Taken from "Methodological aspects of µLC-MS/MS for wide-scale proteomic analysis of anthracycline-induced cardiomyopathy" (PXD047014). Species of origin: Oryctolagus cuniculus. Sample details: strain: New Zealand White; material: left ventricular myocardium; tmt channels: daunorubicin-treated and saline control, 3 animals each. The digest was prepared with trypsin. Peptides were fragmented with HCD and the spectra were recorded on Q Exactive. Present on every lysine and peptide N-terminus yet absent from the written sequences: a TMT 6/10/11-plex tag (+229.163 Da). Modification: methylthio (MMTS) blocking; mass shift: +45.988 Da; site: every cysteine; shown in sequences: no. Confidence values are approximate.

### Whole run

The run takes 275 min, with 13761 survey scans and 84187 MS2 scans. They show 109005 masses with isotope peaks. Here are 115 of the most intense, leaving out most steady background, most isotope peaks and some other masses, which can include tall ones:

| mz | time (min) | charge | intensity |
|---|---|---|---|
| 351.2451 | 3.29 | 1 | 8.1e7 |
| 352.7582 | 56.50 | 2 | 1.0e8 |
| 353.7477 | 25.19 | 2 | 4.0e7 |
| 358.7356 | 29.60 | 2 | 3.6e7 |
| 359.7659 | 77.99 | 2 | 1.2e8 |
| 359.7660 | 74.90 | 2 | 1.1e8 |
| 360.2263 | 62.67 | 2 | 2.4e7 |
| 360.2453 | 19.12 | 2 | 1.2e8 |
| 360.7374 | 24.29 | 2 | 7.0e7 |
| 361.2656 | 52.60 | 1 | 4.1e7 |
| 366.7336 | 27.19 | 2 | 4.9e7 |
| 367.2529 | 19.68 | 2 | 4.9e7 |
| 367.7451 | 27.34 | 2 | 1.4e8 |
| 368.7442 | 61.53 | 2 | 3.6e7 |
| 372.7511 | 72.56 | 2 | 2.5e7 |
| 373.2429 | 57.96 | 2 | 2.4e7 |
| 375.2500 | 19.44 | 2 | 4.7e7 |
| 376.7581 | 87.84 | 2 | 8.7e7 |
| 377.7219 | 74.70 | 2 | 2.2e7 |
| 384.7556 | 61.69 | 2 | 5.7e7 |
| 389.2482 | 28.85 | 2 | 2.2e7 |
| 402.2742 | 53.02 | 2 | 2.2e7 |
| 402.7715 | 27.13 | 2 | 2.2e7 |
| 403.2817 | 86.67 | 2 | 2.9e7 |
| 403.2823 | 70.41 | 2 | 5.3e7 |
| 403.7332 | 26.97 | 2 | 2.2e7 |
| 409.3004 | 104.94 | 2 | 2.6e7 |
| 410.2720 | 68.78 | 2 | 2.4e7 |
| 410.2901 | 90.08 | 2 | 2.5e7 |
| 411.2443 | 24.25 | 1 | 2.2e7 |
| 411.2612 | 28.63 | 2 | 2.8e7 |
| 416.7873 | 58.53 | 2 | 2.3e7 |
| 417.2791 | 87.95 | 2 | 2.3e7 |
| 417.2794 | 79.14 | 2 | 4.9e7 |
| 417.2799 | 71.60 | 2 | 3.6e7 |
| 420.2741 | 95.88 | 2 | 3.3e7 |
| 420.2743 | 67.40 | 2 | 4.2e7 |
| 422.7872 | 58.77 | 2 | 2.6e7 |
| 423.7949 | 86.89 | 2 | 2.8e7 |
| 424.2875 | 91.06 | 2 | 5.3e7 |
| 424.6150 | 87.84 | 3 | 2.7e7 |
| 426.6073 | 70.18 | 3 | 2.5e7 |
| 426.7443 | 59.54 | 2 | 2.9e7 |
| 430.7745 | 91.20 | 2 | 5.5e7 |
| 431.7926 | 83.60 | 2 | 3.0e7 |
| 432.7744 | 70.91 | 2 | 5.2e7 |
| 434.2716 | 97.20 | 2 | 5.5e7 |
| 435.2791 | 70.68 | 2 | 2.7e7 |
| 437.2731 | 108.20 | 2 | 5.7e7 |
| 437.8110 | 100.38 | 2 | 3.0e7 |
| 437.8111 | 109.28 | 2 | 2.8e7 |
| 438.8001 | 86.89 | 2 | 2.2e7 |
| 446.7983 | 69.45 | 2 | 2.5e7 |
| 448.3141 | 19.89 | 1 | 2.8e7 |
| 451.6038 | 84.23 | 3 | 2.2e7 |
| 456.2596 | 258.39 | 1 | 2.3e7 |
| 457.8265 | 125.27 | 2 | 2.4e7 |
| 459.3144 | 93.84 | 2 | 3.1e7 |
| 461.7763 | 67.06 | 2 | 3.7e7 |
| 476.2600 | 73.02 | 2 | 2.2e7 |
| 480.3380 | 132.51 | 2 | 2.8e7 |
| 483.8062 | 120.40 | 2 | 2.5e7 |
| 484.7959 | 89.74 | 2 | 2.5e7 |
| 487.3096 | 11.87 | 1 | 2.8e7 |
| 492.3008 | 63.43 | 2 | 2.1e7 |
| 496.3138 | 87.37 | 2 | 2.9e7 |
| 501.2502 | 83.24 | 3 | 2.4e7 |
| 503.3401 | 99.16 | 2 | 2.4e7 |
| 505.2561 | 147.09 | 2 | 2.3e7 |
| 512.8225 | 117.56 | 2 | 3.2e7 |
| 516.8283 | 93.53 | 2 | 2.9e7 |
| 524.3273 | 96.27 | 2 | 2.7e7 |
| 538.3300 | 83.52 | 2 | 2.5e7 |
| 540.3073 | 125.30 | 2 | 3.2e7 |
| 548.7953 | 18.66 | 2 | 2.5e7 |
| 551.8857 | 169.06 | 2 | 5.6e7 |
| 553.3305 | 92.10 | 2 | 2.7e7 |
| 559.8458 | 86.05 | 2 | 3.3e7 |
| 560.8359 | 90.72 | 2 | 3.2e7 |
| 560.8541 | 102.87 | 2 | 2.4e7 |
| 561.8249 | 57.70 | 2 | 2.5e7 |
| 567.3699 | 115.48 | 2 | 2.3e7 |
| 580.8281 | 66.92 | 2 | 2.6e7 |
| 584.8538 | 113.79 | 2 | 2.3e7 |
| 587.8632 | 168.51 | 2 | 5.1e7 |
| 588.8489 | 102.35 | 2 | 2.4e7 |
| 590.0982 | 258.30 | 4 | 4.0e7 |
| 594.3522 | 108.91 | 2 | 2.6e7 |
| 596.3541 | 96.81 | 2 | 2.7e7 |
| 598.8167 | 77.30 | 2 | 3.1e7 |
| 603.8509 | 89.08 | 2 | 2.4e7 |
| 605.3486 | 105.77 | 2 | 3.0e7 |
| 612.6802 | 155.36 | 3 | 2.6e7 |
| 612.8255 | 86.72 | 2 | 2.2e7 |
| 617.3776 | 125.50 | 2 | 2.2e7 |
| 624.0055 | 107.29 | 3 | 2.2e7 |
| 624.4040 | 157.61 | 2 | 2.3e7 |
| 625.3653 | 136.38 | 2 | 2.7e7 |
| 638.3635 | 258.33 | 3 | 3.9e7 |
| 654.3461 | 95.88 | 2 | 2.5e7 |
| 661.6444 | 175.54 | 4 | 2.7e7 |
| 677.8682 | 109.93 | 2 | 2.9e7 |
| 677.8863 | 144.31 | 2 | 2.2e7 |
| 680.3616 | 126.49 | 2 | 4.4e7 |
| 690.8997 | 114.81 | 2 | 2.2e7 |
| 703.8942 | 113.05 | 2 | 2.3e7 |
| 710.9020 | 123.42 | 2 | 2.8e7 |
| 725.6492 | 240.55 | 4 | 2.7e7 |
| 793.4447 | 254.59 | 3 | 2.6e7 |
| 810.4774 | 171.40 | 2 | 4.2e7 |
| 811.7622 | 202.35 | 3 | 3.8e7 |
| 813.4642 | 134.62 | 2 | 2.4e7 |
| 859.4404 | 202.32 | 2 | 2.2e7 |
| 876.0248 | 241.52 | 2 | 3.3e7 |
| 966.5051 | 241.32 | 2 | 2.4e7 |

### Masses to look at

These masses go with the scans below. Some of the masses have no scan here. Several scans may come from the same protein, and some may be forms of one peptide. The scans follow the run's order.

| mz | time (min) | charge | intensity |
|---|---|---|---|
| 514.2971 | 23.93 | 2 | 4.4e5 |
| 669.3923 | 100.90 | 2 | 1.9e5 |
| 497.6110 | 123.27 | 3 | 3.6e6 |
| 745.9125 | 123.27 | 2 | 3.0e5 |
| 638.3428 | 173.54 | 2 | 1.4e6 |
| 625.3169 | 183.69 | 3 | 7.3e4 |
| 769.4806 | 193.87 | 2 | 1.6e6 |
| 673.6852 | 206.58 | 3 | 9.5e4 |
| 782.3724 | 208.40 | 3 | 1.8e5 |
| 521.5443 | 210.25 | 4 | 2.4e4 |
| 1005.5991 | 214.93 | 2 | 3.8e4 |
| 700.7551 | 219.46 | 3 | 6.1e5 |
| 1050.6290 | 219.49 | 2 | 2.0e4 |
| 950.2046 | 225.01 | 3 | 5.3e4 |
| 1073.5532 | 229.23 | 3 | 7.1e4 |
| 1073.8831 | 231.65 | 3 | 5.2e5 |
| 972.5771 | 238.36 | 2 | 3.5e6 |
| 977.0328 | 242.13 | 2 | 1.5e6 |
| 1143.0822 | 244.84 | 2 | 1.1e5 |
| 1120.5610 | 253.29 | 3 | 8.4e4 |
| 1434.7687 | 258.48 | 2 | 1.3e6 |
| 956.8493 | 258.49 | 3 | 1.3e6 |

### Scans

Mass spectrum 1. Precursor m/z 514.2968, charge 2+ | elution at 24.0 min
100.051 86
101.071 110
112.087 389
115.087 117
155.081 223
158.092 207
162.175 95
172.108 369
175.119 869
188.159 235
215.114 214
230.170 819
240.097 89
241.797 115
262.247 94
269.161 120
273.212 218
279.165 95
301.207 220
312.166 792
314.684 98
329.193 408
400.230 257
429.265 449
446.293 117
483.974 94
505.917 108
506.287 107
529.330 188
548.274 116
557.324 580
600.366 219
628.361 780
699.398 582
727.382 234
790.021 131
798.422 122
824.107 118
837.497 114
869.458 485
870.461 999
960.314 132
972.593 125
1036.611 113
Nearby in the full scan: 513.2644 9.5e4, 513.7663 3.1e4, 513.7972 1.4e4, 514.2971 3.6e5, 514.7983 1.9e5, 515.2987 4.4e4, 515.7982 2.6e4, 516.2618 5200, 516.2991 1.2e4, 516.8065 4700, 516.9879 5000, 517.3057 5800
Assignment: AQQAAPGR
Conf.: very high, 99%
Peak labels: {"y(1)": 175.119, "y(3)": 329.193, "y(4)": 400.230, "y(7)": 727.382, "b(1)": 301.207, "b(2)": 429.265, "b(3)": 557.324, "b(4)": 628.361, "b(5)": 699.398, "y(1)-NH3": 158.092, "y(2)-NH3": 215.114, "y(3)-NH3": 312.166, "a(1)": 273.212, "a(3)": 529.330, "a(4)": 600.366, "PG internal": 155.081, "imm(Q)": 101.071, "imm(R-NH3)": 112.087, "whole tag": 230.170}

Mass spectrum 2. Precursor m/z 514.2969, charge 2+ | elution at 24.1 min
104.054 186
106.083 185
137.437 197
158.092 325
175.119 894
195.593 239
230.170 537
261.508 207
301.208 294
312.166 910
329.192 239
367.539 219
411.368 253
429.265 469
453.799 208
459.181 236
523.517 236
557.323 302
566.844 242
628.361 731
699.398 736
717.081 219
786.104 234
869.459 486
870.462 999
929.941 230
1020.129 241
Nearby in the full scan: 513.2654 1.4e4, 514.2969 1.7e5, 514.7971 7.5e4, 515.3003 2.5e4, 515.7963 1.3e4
Same precursor as scan 1 and at about the same time. Shared peaks include that scan's b(1), b(2), b(3), b(4), b(5), y(1) and y(3).
Assignment: AQQAAPGR
Conf.: very high, 99%
Peak labels: {"y(1)": 175.119, "y(3)": 329.192, "b(1)": 301.208, "b(2)": 429.265, "b(3)": 557.323, "b(4)": 628.361, "b(5)": 699.398, "y(1)-NH3": 158.092, "y(3)-NH3": 312.166, "whole tag": 230.170}

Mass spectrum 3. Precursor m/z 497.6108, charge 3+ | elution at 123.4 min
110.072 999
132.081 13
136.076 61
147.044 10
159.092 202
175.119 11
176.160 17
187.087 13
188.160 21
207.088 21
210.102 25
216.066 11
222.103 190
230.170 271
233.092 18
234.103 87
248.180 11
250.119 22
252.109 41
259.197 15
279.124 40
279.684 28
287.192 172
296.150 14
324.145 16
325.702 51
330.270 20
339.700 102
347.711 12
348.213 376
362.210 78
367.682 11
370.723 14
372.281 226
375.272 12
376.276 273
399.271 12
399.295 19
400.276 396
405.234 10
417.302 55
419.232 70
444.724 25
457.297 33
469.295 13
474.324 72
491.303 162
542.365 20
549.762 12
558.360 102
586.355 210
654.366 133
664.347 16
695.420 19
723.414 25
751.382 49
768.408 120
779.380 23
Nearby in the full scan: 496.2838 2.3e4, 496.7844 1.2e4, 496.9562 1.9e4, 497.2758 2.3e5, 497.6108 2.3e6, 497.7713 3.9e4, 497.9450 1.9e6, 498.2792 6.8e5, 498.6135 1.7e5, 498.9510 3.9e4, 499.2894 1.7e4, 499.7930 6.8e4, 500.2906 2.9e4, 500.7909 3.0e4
Assignment: GIWHNYDK
Conf.: very high, 99%
Peak labels: {"y(1)": 376.276, "y(2)": 491.303, "y(3)": 654.366, "y(4)": 768.408, "b(1)": 287.192, "b(2)": 400.276, "b(3)": 586.355, "b(4)": 723.414, "b(4)^2": 362.210, "b(5)^2": 419.232, "y(4)-NH3": 751.382, "y(5)-NH3^2": 444.724, "b(7)-NH3^2": 549.762, "a(1)": 259.197, "a(2)": 372.281, "a(3)": 558.360, "a(4)": 695.420, "HN internal": 252.109, "WH-CO internal": 296.150, "WH internal": 324.145, "imm(H)": 110.072, "imm(Y)": 136.076, "imm(W)": 159.092, "whole tag": 230.170}

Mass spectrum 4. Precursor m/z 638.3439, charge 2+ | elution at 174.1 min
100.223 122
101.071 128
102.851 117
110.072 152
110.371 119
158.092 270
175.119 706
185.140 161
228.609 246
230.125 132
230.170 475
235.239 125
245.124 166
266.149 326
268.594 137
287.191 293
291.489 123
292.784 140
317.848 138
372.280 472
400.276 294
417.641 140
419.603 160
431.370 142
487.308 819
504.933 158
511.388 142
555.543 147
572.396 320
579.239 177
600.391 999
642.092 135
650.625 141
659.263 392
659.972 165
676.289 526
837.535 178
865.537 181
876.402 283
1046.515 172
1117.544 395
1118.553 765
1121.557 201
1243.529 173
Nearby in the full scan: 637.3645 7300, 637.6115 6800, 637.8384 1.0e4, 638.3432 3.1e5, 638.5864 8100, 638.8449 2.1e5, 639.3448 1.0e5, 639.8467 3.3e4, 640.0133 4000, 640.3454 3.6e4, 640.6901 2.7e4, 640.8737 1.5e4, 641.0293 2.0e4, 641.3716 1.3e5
Assignment: GLSLPPACSR
Conf.: very high, 99%
Peak labels: {"y(1)": 175.119, "y(5)": 579.239, "y(6)": 676.289, "y(8)": 876.402, "b(1)": 287.191, "b(2)": 400.276, "b(3)": 487.308, "b(4)": 600.391, "b(7)": 865.537, "y(1)-NH3": 158.092, "y(2)-NH3": 245.124, "y(6)-NH3": 659.263, "a(2)": 372.280, "a(4)": 572.396, "a(7)": 837.535, "PPA internal": 266.149, "whole tag": 230.170}

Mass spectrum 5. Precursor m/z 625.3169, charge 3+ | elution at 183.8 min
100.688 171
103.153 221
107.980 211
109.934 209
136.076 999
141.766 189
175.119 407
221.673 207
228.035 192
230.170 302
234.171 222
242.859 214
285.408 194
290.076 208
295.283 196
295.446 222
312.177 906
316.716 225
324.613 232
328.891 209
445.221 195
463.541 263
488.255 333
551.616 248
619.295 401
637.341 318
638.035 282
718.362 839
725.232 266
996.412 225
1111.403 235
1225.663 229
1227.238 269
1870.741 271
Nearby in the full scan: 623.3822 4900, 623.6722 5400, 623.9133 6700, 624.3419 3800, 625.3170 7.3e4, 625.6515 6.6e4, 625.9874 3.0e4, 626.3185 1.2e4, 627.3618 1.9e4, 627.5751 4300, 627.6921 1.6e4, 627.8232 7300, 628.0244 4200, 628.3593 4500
Assignment: EEMVYELNPLDHR
Conf.: very high, 99%
Peak labels: {"y(1)": 175.119, "y(2)": 312.177, "y(5)": 637.341, "b(2)": 488.255, "b(3)": 619.295, "b(4)": 718.362, "imm(Y)": 136.076, "whole tag": 230.170}

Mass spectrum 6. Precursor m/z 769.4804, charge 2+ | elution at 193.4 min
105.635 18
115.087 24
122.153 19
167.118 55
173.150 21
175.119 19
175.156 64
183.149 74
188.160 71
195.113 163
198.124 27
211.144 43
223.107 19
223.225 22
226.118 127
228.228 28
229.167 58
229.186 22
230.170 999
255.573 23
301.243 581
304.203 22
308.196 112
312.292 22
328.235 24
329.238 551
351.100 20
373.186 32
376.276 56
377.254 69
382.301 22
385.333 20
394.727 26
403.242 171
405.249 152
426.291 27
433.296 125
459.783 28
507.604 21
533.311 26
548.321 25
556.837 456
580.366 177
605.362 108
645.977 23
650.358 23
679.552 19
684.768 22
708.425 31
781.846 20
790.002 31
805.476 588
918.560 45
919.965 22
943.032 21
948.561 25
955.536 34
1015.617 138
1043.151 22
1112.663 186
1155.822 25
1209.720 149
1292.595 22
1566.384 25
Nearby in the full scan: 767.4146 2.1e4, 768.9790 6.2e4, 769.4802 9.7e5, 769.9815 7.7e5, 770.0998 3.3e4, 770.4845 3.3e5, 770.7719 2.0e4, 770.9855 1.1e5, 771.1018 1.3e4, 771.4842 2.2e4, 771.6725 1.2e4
Assignment: VPPPLPQFGK
Conf.: very high, 99%
Peak labels: {"y(1)": 376.276, "y(2)": 433.296, "y(3)": 580.366, "y(4)": 708.425, "y(5)": 805.476, "y(5)^2": 403.242, "y(6)": 918.560, "y(6)^2": 459.783, "y(7)": 1015.617, "y(8)": 1112.663, "y(8)^2": 556.837, "y(9)": 1209.720, "y(9)^2": 605.362, "b(1)": 329.238, "b(2)": 426.291, "y(5)-NH3^2": 394.727, "y(8)-NH3^2": 548.321, "a(1)": 301.243, "PP-CO internal": 167.118, "PL-CO internal": 183.149, "PP internal": 195.113, "PQ-CO internal": 198.124, "PL internal": 211.144, "PQ internal": 226.118, "PPL internal": 308.196, "PQF internal": 373.186, "PPPL internal": 405.249, "PPLPQ internal": 533.311, "whole tag": 230.170}

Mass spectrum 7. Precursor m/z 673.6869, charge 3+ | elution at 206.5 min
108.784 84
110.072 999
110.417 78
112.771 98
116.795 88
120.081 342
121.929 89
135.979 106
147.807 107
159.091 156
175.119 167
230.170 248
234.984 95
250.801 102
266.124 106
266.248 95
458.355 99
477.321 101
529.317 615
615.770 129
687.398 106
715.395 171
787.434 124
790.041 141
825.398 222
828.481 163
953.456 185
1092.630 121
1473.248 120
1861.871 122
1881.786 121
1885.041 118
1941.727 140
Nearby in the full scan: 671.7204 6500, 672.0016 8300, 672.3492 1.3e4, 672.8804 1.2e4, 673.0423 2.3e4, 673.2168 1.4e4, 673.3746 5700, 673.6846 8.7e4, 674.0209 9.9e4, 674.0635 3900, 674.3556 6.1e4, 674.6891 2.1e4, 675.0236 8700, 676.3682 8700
Assignment: IADWLTHQGGFQGGFR
Conf.: high, 90%
Peak labels: {"y(1)": 175.119, "y(8)": 825.398, "y(9)": 953.456, "b(3)": 529.317, "b(4)": 715.395, "b(5)": 828.481, "a(4)": 687.398, "HQ internal": 266.124, "imm(H)": 110.072, "imm(F)": 120.081, "imm(W)": 159.091, "whole tag": 230.170}

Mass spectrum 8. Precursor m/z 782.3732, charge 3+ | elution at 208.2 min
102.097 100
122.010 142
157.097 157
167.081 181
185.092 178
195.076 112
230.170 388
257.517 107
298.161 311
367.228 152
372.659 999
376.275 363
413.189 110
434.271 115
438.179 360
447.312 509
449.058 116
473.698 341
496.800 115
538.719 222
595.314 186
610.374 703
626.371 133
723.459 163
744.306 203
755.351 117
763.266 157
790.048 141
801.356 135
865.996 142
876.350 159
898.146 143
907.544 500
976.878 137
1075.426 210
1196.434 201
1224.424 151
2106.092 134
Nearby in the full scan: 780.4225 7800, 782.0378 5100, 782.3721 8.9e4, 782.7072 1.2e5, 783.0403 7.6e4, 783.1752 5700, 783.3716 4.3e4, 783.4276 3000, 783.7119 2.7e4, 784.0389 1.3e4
Assignment: HNNCMAECLTPSIYAK
Conf.: very high, 99%
Peak labels: {"y(1)": 376.275, "y(2)": 447.312, "y(3)": 610.374, "y(4)": 723.459, "y(6)": 907.544, "b(1)": 367.228, "b(3)": 595.314, "b(3)^2": 298.161, "b(4)": 744.306, "b(4)^2": 372.659, "b(5)^2": 438.179, "b(6)^2": 473.698, "b(7)": 1075.426, "b(8)": 1224.424, "a(8)": 1196.434, "PS-CO internal": 157.097, "PS-H2O internal": 167.081, "PS internal": 185.092, "whole tag": 230.170}

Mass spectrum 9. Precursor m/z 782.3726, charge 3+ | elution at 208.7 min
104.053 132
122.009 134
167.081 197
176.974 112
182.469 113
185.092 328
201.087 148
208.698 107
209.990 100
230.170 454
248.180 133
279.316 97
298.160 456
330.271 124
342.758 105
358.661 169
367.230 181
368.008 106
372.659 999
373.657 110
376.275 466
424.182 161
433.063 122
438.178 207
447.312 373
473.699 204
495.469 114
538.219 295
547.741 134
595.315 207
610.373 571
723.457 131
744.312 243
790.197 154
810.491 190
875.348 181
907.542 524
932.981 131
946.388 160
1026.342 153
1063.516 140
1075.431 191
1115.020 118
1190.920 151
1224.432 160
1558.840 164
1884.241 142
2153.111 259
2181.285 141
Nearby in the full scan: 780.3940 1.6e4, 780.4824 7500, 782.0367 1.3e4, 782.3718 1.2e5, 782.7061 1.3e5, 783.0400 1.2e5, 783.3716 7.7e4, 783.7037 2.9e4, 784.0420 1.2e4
The same precursor as scan 8 and at about the same time. Recurring here: scan 8's b(6)^2, b(7), b(8), y(1), y(2), y(3), y(4) and y(6).
Assignment: HNNCMAECLTPSIYAK
Conf.: very high, 99%
Peak labels: {"y(1)": 376.275, "y(2)": 447.312, "y(3)": 610.373, "y(4)": 723.457, "y(5)": 810.491, "y(6)": 907.542, "b(1)": 367.230, "b(3)": 595.315, "b(3)^2": 298.160, "b(4)": 744.312, "b(4)^2": 372.659, "b(5)": 875.348, "b(5)^2": 438.178, "b(6)": 946.388, "b(6)^2": 473.699, "b(7)": 1075.431, "b(7)^2": 538.219, "b(8)": 1224.432, "PS-H2O internal": 167.081, "PS internal": 185.092, "AE internal": 201.087, "imm(M)": 104.053, "whole tag": 230.170}

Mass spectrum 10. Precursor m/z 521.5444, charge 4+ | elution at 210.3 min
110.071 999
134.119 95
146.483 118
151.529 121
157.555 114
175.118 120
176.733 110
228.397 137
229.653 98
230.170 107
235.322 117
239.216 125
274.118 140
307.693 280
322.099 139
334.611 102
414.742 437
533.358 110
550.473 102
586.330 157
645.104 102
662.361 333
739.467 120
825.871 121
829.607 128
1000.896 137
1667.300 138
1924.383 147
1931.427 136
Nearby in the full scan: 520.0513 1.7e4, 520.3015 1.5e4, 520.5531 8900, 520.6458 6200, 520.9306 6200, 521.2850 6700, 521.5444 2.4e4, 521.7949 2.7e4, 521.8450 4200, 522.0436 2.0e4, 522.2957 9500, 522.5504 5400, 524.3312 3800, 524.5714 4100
Assignment: RLDVDITELHSWITR
Conf.: high, 90%
Peak labels: {"y(1)": 175.118, "y(5)": 662.361, "b(3)^2": 307.693, "b(5)^2": 414.742, "b(8)^2": 586.330, "SW internal": 274.118, "imm(H)": 110.071, "whole tag": 230.170}

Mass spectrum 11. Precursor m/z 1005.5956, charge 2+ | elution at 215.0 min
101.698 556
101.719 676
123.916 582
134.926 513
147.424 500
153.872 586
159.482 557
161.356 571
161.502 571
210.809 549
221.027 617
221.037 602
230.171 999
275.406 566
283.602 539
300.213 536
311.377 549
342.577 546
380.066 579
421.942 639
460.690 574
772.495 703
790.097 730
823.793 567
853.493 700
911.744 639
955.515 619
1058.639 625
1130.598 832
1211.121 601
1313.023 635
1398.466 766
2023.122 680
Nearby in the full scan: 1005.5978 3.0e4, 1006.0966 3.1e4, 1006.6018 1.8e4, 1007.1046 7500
Assignment: GPEVQLVAQSPWLK
Conf.: low, 60%
Peak labels: {"y(4)": 772.495, "y(7)": 1058.639, "b(6)": 853.493, "whole tag": 230.171}

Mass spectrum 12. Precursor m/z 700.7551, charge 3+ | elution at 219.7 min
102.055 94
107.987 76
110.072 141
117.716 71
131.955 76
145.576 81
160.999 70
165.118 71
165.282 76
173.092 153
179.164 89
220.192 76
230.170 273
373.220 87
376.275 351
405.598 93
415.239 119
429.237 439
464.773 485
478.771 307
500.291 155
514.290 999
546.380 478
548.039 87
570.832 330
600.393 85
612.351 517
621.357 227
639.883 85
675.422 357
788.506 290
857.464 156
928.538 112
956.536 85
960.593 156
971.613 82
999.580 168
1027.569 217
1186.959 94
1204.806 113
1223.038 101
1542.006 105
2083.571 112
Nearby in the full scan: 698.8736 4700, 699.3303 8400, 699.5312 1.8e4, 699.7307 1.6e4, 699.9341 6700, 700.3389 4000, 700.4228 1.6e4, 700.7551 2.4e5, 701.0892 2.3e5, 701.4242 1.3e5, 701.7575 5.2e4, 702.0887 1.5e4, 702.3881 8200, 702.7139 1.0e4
Assignment: REVENVAITALEGLK
Conf.: very high, 99%
Peak labels: {"y(1)": 376.275, "y(3)": 546.380, "y(4)": 675.422, "y(5)": 788.506, "y(7)": 960.593, "b(5)": 857.464, "b(5)^2": 429.237, "b(6)": 956.536, "b(6)^2": 478.771, "b(7)": 1027.569, "b(7)^2": 514.290, "b(8)^2": 570.832, "b(9)^2": 621.357, "b(9)-H2O^2": 612.351, "a(6)": 928.538, "a(7)": 999.580, "TA internal": 173.092, "imm(E)": 102.055, "whole tag": 230.170}

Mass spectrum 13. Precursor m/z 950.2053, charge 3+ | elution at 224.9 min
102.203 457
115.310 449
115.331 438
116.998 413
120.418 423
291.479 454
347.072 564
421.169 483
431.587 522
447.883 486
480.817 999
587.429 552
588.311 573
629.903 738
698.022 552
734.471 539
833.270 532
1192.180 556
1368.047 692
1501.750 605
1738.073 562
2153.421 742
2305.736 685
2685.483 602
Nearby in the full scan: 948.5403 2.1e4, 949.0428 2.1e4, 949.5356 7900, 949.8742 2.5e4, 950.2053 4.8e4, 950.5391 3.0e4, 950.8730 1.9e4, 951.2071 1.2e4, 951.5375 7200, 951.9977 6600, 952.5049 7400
Assignment: KPYILTTADSLDEIQLDVQAR via the M+1 peak
Conf.: low, 60%
Peak labels: {"y(5)": 588.311, "y(13)": 1501.750, "b(1)": 587.429, "b(4)^2": 480.817, "b(7)-NH3^2": 629.903}

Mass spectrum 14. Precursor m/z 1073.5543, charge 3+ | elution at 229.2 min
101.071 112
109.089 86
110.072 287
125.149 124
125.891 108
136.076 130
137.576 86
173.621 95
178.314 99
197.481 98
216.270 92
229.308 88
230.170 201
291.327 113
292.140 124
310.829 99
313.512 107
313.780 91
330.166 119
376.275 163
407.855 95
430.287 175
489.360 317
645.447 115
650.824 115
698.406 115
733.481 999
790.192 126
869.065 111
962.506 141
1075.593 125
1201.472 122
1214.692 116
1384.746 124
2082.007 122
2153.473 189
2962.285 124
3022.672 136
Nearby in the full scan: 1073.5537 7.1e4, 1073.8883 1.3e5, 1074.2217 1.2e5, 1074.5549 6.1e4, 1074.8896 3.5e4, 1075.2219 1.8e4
Assignment: VTPNGYTLDQCIQTGVDNPGHPFIK
Conf.: high, 90%
Peak labels: {"y(1)": 376.275, "y(2)": 489.360, "y(4)": 733.481, "b(2)": 430.287, "b(5)": 698.406, "b(7)": 962.506, "b(8)": 1075.593, "PGH internal": 292.140, "TLD internal": 330.166, "imm(Q)": 101.071, "imm(H)": 110.072, "imm(Y)": 136.076, "whole tag": 230.170}

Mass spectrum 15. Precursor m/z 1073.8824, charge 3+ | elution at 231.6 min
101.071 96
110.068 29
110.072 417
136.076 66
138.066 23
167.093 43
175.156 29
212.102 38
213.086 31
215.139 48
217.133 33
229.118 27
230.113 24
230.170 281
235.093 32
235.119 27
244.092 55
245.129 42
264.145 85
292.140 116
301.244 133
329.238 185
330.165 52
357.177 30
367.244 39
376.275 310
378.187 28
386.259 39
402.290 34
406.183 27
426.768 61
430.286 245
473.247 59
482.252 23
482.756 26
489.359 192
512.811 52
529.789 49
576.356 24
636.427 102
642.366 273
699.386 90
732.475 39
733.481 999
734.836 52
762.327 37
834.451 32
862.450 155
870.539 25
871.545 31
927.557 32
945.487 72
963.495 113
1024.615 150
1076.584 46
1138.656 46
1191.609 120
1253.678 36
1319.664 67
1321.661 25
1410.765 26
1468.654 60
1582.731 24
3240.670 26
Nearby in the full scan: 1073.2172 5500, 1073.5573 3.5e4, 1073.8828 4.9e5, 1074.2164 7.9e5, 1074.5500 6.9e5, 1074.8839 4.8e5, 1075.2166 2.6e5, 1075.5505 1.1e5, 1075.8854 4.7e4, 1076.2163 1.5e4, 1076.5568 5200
Relative to scan 14, the neutral mass is about 0.98 Da heavier. Recurring here: that scan's b(2), y(1), y(2) and y(4). Shifted by that mass: scan 14's b(5) to 699.386, b(7) to 963.495, b(8) to 1076.584.
Assignment: VTPN[Deamidated]GYTLDQCIQTGVDNPGHPFIK
Conf.: very high, 98%
Peak labels: {"y(1)": 376.275, "y(2)": 489.359, "y(3)": 636.427, "y(4)": 733.481, "y(4)^2": 367.244, "y(5)": 870.539, "y(6)": 927.557, "y(7)": 1024.615, "y(7)^2": 512.811, "y(8)": 1138.656, "y(9)": 1253.678, "b(1)": 329.238, "b(2)": 430.286, "b(4)": 642.366, "b(5)": 699.386, "b(6)": 862.450, "b(7)": 963.495, "b(8)": 1076.584, "b(9)": 1191.609, "b(10)": 1319.664, "b(11)": 1468.654, "b(7)-H2O": 945.487, "a(1)": 301.244, "a(2)": 402.290, "a(6)": 834.451, "NP internal": 212.102, "PN[Deamidated] internal": 213.086, "TL internal": 215.139, "PF-CO internal": 217.133, "LD internal": 229.118, "QT internal": 230.113, "HP internal": 235.119, "DQ internal": 244.092, "PF internal": 245.129, "PGH internal": 292.140, "TLD internal": 330.165, "LDQ internal": 357.177, "NPGH internal": 406.183, "imm(Q)": 101.071, "imm(H)": 110.072, "imm(Y)": 136.076, "whole tag": 230.170}

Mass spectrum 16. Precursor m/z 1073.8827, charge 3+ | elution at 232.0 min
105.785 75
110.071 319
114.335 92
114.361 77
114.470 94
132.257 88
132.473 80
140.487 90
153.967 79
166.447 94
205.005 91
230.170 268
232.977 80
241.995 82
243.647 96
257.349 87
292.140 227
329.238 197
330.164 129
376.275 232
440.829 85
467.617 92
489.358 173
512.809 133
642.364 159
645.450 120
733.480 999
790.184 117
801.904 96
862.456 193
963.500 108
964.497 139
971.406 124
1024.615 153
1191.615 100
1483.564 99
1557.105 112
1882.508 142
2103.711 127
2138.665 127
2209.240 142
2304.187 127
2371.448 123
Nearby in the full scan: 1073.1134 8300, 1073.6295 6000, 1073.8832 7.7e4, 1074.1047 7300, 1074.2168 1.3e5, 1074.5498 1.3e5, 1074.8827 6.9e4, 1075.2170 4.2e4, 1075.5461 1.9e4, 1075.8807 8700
Same precursor as scan 15 and at about the same time. Shared peaks include that scan's b(6), b(7), b(9), y(1), y(2), y(4), y(7) and y(7)^2.
Assignment: VTPN[Deamidated]GYTLDQCIQTGVDNPGHPFIK
Conf.: high, 85%
Peak labels: {"y(1)": 376.275, "y(2)": 489.358, "y(4)": 733.480, "y(7)": 1024.615, "y(7)^2": 512.809, "b(1)": 329.238, "b(4)": 642.364, "b(6)": 862.456, "b(7)": 963.500, "b(9)": 1191.615, "PGH internal": 292.140, "TLD internal": 330.164, "imm(H)": 110.071, "whole tag": 230.170}

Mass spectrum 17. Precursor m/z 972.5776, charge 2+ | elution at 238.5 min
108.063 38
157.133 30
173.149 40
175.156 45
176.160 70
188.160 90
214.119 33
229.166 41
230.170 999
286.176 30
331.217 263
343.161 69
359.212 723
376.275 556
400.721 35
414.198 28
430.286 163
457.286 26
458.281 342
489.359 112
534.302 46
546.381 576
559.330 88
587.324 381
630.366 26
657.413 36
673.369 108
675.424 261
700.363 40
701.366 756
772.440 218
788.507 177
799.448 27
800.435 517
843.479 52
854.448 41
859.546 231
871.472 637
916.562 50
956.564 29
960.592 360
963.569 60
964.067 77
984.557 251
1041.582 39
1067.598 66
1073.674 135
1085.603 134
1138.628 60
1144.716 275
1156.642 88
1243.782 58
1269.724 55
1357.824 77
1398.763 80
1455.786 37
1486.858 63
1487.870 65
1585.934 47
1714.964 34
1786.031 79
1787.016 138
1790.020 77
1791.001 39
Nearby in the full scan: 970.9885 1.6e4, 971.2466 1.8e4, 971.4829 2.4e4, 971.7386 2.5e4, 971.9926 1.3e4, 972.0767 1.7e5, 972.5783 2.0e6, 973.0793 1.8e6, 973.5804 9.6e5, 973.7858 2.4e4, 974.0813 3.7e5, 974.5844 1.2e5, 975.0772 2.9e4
Compared with scan 12, this peptide measures about 156.10 Da lighter. Recurring here: scan 12's y(1), y(3), y(4), y(5) and y(7). Moved by the same mass: that scan's b(5) to 701.366 (b(4) here), b(6) to 800.435 (b(5) here), b(7) to 871.472 (b(6) here).
Assignment: EVENVAITALEGLK
Conf.: very high, 99%
Peak labels: {"y(1)": 376.275, "y(2)": 489.359, "y(3)": 546.381, "y(4)": 675.424, "y(5)": 788.507, "y(6)": 859.546, "y(7)": 960.592, "y(8)": 1073.674, "y(9)": 1144.716, "y(10)": 1243.782, "y(11)": 1357.824, "y(12)": 1486.858, "y(13)": 1585.934, "b(1)": 359.212, "b(2)": 458.281, "b(3)": 587.324, "b(4)": 701.366, "b(5)": 800.435, "b(6)": 871.472, "b(7)": 984.557, "b(8)": 1085.603, "b(9)": 1156.642, "b(10)": 1269.724, "b(11)": 1398.763, "b(12)": 1455.786, "y(4)-H2O": 657.413, "b(6)-NH3": 854.448, "b(8)-H2O": 1067.598, "b(9)-H2O": 1138.628, "a(1)": 331.217, "a(2)": 430.286, "a(3)": 559.330, "a(4)": 673.369, "a(5)": 772.440, "a(6)": 843.479, "a(7)": 956.564, "p-H2O^2": 963.569, "p-NH3^2": 964.067, "NV internal": 214.119, "AIT internal": 286.176, "VEN internal": 343.161, "ENVA internal": 414.198, "whole tag": 230.170, "y(12)+i": 1487.870}

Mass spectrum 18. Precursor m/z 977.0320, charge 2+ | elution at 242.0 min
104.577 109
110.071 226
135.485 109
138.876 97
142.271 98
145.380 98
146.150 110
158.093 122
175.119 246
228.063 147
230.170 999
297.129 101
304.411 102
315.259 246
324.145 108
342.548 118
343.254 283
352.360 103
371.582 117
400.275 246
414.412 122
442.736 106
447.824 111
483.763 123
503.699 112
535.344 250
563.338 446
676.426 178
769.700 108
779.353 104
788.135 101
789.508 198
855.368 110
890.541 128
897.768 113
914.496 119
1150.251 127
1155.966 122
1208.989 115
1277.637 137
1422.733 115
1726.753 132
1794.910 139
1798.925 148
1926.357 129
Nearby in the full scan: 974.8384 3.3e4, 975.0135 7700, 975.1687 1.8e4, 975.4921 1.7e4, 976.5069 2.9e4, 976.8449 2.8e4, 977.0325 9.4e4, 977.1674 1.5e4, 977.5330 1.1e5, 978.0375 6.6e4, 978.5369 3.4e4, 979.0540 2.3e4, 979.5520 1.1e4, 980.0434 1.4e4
Assignment: LGYILTCPSNLGTGLR
Conf.: very high, 99%
Peak labels: {"y(1)": 175.119, "y(9)": 914.496, "y(12)": 1277.637, "b(1)": 343.254, "b(2)": 400.275, "b(3)": 563.338, "b(4)": 676.426, "b(5)": 789.508, "b(6)": 890.541, "y(1)-NH3": 158.093, "a(1)": 315.259, "a(3)": 535.344, "whole tag": 230.170}

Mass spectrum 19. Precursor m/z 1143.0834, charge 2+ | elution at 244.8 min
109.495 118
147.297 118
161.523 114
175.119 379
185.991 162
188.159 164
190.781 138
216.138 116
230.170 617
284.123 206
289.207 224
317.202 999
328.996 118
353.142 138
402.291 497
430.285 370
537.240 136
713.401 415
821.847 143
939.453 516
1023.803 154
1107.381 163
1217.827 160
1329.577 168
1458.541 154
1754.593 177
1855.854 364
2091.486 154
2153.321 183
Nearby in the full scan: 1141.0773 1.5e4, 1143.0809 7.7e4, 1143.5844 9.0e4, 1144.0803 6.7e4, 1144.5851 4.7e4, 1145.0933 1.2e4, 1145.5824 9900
Assignment: SLPADILYEDQQCLVFR
Conf.: high, 90%
Peak labels: {"y(1)": 175.119, "y(7)": 939.453, "y(15)": 1855.854, "b(1)": 317.202, "b(2)": 430.285, "b(5)": 713.401, "a(1)": 289.207, "a(2)": 402.291, "PAD internal": 284.123, "whole tag": 230.170}

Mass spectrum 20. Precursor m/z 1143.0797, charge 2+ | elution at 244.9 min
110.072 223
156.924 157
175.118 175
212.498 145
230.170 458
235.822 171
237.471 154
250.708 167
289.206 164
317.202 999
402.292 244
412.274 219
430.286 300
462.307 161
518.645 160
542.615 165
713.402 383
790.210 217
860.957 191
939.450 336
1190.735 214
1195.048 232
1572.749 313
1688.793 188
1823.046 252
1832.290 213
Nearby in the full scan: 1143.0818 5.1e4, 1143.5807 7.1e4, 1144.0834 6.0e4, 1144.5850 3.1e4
Same precursor as scan 19 and at about the same time. Recurring here: scan 19's b(1), b(2), b(5), y(1) and y(7).
Assignment: SLPADILYEDQQCLVFR
Conf.: high, 90%
Peak labels: {"y(1)": 175.118, "y(7)": 939.450, "y(12)": 1572.749, "b(1)": 317.202, "b(2)": 430.286, "b(5)": 713.402, "b(2)-H2O": 412.274, "a(1)": 289.206, "a(2)": 402.292, "whole tag": 230.170}

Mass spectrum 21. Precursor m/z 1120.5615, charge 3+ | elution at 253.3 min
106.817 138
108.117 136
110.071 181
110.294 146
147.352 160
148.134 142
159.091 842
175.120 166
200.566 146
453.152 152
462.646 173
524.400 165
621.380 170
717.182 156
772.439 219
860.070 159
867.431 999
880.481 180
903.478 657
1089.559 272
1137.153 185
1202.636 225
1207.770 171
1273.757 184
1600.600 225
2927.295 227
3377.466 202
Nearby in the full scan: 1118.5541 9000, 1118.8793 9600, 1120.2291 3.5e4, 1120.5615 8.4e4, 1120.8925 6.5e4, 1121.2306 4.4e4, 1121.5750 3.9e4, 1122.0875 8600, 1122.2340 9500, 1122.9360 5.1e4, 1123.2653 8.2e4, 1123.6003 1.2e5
Assignment: LQETAMWLLSQQQADGSFLDPCPVIHR via the M+1 peak
Conf.: high, 90%
Peak labels: {"y(1)": 175.120, "y(5)": 621.380, "y(7)": 867.431, "b(5)": 772.439, "b(6)": 903.478, "b(7)": 1089.559, "b(8)": 1202.636, "imm(H)": 110.071, "imm(W)": 159.091}

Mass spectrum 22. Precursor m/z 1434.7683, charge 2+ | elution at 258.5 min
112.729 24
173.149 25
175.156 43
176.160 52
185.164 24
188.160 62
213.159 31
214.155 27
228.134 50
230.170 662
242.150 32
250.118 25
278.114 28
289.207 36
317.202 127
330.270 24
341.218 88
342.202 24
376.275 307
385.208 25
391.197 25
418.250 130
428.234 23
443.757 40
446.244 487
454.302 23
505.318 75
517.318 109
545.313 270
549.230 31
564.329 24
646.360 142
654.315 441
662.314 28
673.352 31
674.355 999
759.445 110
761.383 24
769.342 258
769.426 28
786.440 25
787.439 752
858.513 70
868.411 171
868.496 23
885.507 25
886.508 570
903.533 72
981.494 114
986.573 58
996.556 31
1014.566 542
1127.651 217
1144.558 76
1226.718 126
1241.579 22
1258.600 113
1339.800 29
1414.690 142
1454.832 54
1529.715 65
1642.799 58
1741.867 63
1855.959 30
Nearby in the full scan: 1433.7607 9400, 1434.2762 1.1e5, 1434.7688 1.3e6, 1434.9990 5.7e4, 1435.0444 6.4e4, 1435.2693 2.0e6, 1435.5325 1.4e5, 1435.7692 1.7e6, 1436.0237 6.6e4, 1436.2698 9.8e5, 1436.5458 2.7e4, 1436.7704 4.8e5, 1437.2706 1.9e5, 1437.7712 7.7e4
Assignment: SEVELVQIVIDGVNYLVDCEK
Conf.: very high, 99%
Peak labels: {"y(1)": 376.275, "y(2)": 505.318, "y(3)": 654.315, "y(4)": 769.342, "y(5)": 868.411, "y(6)": 981.494, "y(7)": 1144.558, "y(8)": 1258.600, "y(10)": 1414.690, "y(11)": 1529.715, "y(12)": 1642.799, "y(13)": 1741.867, "b(1)": 317.202, "b(2)": 446.244, "b(3)": 545.313, "b(4)": 674.355, "b(5)": 787.439, "b(6)": 886.508, "b(7)": 1014.566, "b(8)": 1127.651, "b(9)": 1226.718, "b(10)": 1339.800, "b(11)": 1454.832, "y(8)-NH3": 1241.579, "b(2)-H2O": 428.234, "b(5)-H2O": 769.426, "b(6)-H2O": 868.496, "b(7)-H2O": 996.556, "a(1)": 289.207, "a(2)": 418.250, "a(3)": 517.318, "a(4)": 646.360, "a(5)": 759.445, "a(6)": 858.513, "a(7)": 986.573, "LV-CO internal": 185.164, "LV internal": 213.159, "QI-CO internal": 214.155, "VQ internal": 228.134, "QI internal": 242.150, "NY-CO internal": 250.118, "NY internal": 278.114, "LVQ internal": 341.218, "VEL internal": 342.202, "VIDG internal": 385.208, "NYL internal": 391.197, "LVQI internal": 454.302, "whole tag": 230.170}

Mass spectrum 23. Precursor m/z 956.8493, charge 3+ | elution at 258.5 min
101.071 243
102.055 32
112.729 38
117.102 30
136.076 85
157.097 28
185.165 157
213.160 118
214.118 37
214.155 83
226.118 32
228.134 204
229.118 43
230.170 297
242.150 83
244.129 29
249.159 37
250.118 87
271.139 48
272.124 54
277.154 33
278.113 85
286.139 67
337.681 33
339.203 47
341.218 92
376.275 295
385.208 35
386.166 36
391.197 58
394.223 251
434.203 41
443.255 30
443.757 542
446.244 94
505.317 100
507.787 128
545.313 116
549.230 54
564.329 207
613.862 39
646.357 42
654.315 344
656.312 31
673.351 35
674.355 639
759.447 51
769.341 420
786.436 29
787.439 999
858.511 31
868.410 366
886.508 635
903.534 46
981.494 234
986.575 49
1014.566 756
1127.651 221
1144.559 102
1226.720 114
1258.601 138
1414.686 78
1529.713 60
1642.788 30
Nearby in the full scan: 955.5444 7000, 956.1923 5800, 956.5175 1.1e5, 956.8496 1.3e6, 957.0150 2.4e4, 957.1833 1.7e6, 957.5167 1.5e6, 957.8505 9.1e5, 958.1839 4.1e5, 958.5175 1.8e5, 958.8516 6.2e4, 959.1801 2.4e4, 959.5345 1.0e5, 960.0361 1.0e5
The same neutral mass as scan 22, in a different charge state and at about the same time. Recurring here: scan 22's y(4), y(5), y(6), y(7), y(8), y(10), y(11) and y(12).
Assignment: SEVELVQIVIDGVNYLVDCEK
Conf.: very high, 99%
Peak labels: {"y(1)": 376.275, "y(2)": 505.317, "y(3)": 654.315, "y(4)": 769.341, "y(5)": 868.410, "y(6)": 981.494, "y(7)": 1144.559, "y(8)": 1258.601, "y(10)": 1414.686, "y(11)": 1529.713, "y(12)": 1642.788, "b(2)": 446.244, "b(3)": 545.313, "b(4)": 674.355, "b(5)": 787.439, "b(6)": 886.508, "b(7)": 1014.566, "b(8)": 1127.651, "b(9)": 1226.720, "a(4)": 646.357, "a(5)": 759.447, "a(6)": 858.511, "a(7)": 986.575, "GV internal": 157.097, "LV-CO internal": 185.165, "LV internal": 213.160, "VN internal": 214.118, "QI-CO internal": 214.155, "VQ internal": 228.134, "EV internal": 229.118, "QI internal": 242.150, "YL-CO internal": 249.159, "NY-CO internal": 250.118, "GVN internal": 271.139, "DGV internal": 272.124, "YL internal": 277.154, "NY internal": 278.113, "IDG internal": 286.139, "LVQ internal": 341.218, "VIDG internal": 385.208, "DGVN internal": 386.166, "NYL internal": 391.197, "GVNY internal": 434.203, "imm(Q)": 101.071, "imm(E)": 102.055, "imm(Y)": 136.076, "whole tag": 230.170}

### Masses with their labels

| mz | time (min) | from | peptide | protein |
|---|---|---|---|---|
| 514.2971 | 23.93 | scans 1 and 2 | AQQAAPGR | HINT2 |
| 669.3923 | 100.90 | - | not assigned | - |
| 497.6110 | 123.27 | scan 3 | GIWHNYDK | a variant or close relative of CKMT2 |
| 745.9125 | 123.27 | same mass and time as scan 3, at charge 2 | GIWHNYDK | a variant or close relative of CKMT2 |
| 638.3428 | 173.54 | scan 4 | GLSLPPACSR | CKMT2 |
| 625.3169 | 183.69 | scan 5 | EEMVYELNPLDHR | Uncharacterized protein (G1SS91) |
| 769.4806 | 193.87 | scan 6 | VPPPLPQFGK | CKMT2 |
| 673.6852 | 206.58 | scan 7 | IADWLTHQGGFQGGFR | Uncharacterized protein (G1SS91) |
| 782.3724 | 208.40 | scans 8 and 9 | HNNCMAECLTPSIYAK | CKMT2 |
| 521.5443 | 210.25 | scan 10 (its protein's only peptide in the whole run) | RLDVDITELHSWITR | Calponin-homology (CH) domain-containing protein (G1TQ93) (rests on one peptide) |
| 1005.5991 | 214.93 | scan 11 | GPEVQLVAQSPWLK (uncertain) | Uncharacterized protein (G1SS91), if the peptide is right |
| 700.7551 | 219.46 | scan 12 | REVENVAITALEGLK | CKMT2 |
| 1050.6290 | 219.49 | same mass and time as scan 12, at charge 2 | REVENVAITALEGLK | CKMT2 |
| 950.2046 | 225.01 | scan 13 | KPYILTTADSLDEIQLDVQAR via the M+1 peak (uncertain) | Uncharacterized protein (G1SS91), if the peptide is right |
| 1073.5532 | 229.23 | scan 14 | VTPNGYTLDQCIQTGVDNPGHPFIK | a variant or close relative of CKMT2 |
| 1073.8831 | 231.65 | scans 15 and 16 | VTPN[Deamidated]GYTLDQCIQTGVDNPGHPFIK | a variant or close relative of CKMT2 |
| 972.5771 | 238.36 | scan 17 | EVENVAITALEGLK | CKMT2 |
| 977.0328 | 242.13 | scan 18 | LGYILTCPSNLGTGLR | CKMT2 (or a close relative) |
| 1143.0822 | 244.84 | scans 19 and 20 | SLPADILYEDQQCLVFR | HINT2 |
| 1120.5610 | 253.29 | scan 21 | LQETAMWLLSQQQADGSFLDPCPVIHR via the M+1 peak | Uncharacterized protein (G1SS91) |
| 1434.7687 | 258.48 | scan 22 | SEVELVQIVIDGVNYLVDCEK | CKMT2 |
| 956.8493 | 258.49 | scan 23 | SEVELVQIVIDGVNYLVDCEK | CKMT2 |

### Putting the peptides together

- Scans 1, 2, 19 and 20: 2 peptides of HIT domain-containing protein (HINT2, G1U3V0). These scans cover residues 43-50 and 63-79 of its 163 residues.
- Scans 3, 4, 6, 8, 9, 12, 14, 15, 16, 17, 18, 22 and 23: 9 peptides of Creatine kinase S-type, mitochondrial (CKMT2, O77814) or of its close relatives.
- Scans 5, 7 and 21: 3 peptides of Uncharacterized protein (LOC127488891, G1SS91). These scans cover residues 941-953, 1099-1125 and 1284-1299 of its 1743 residues. Scans 11 and 13 may belong here too.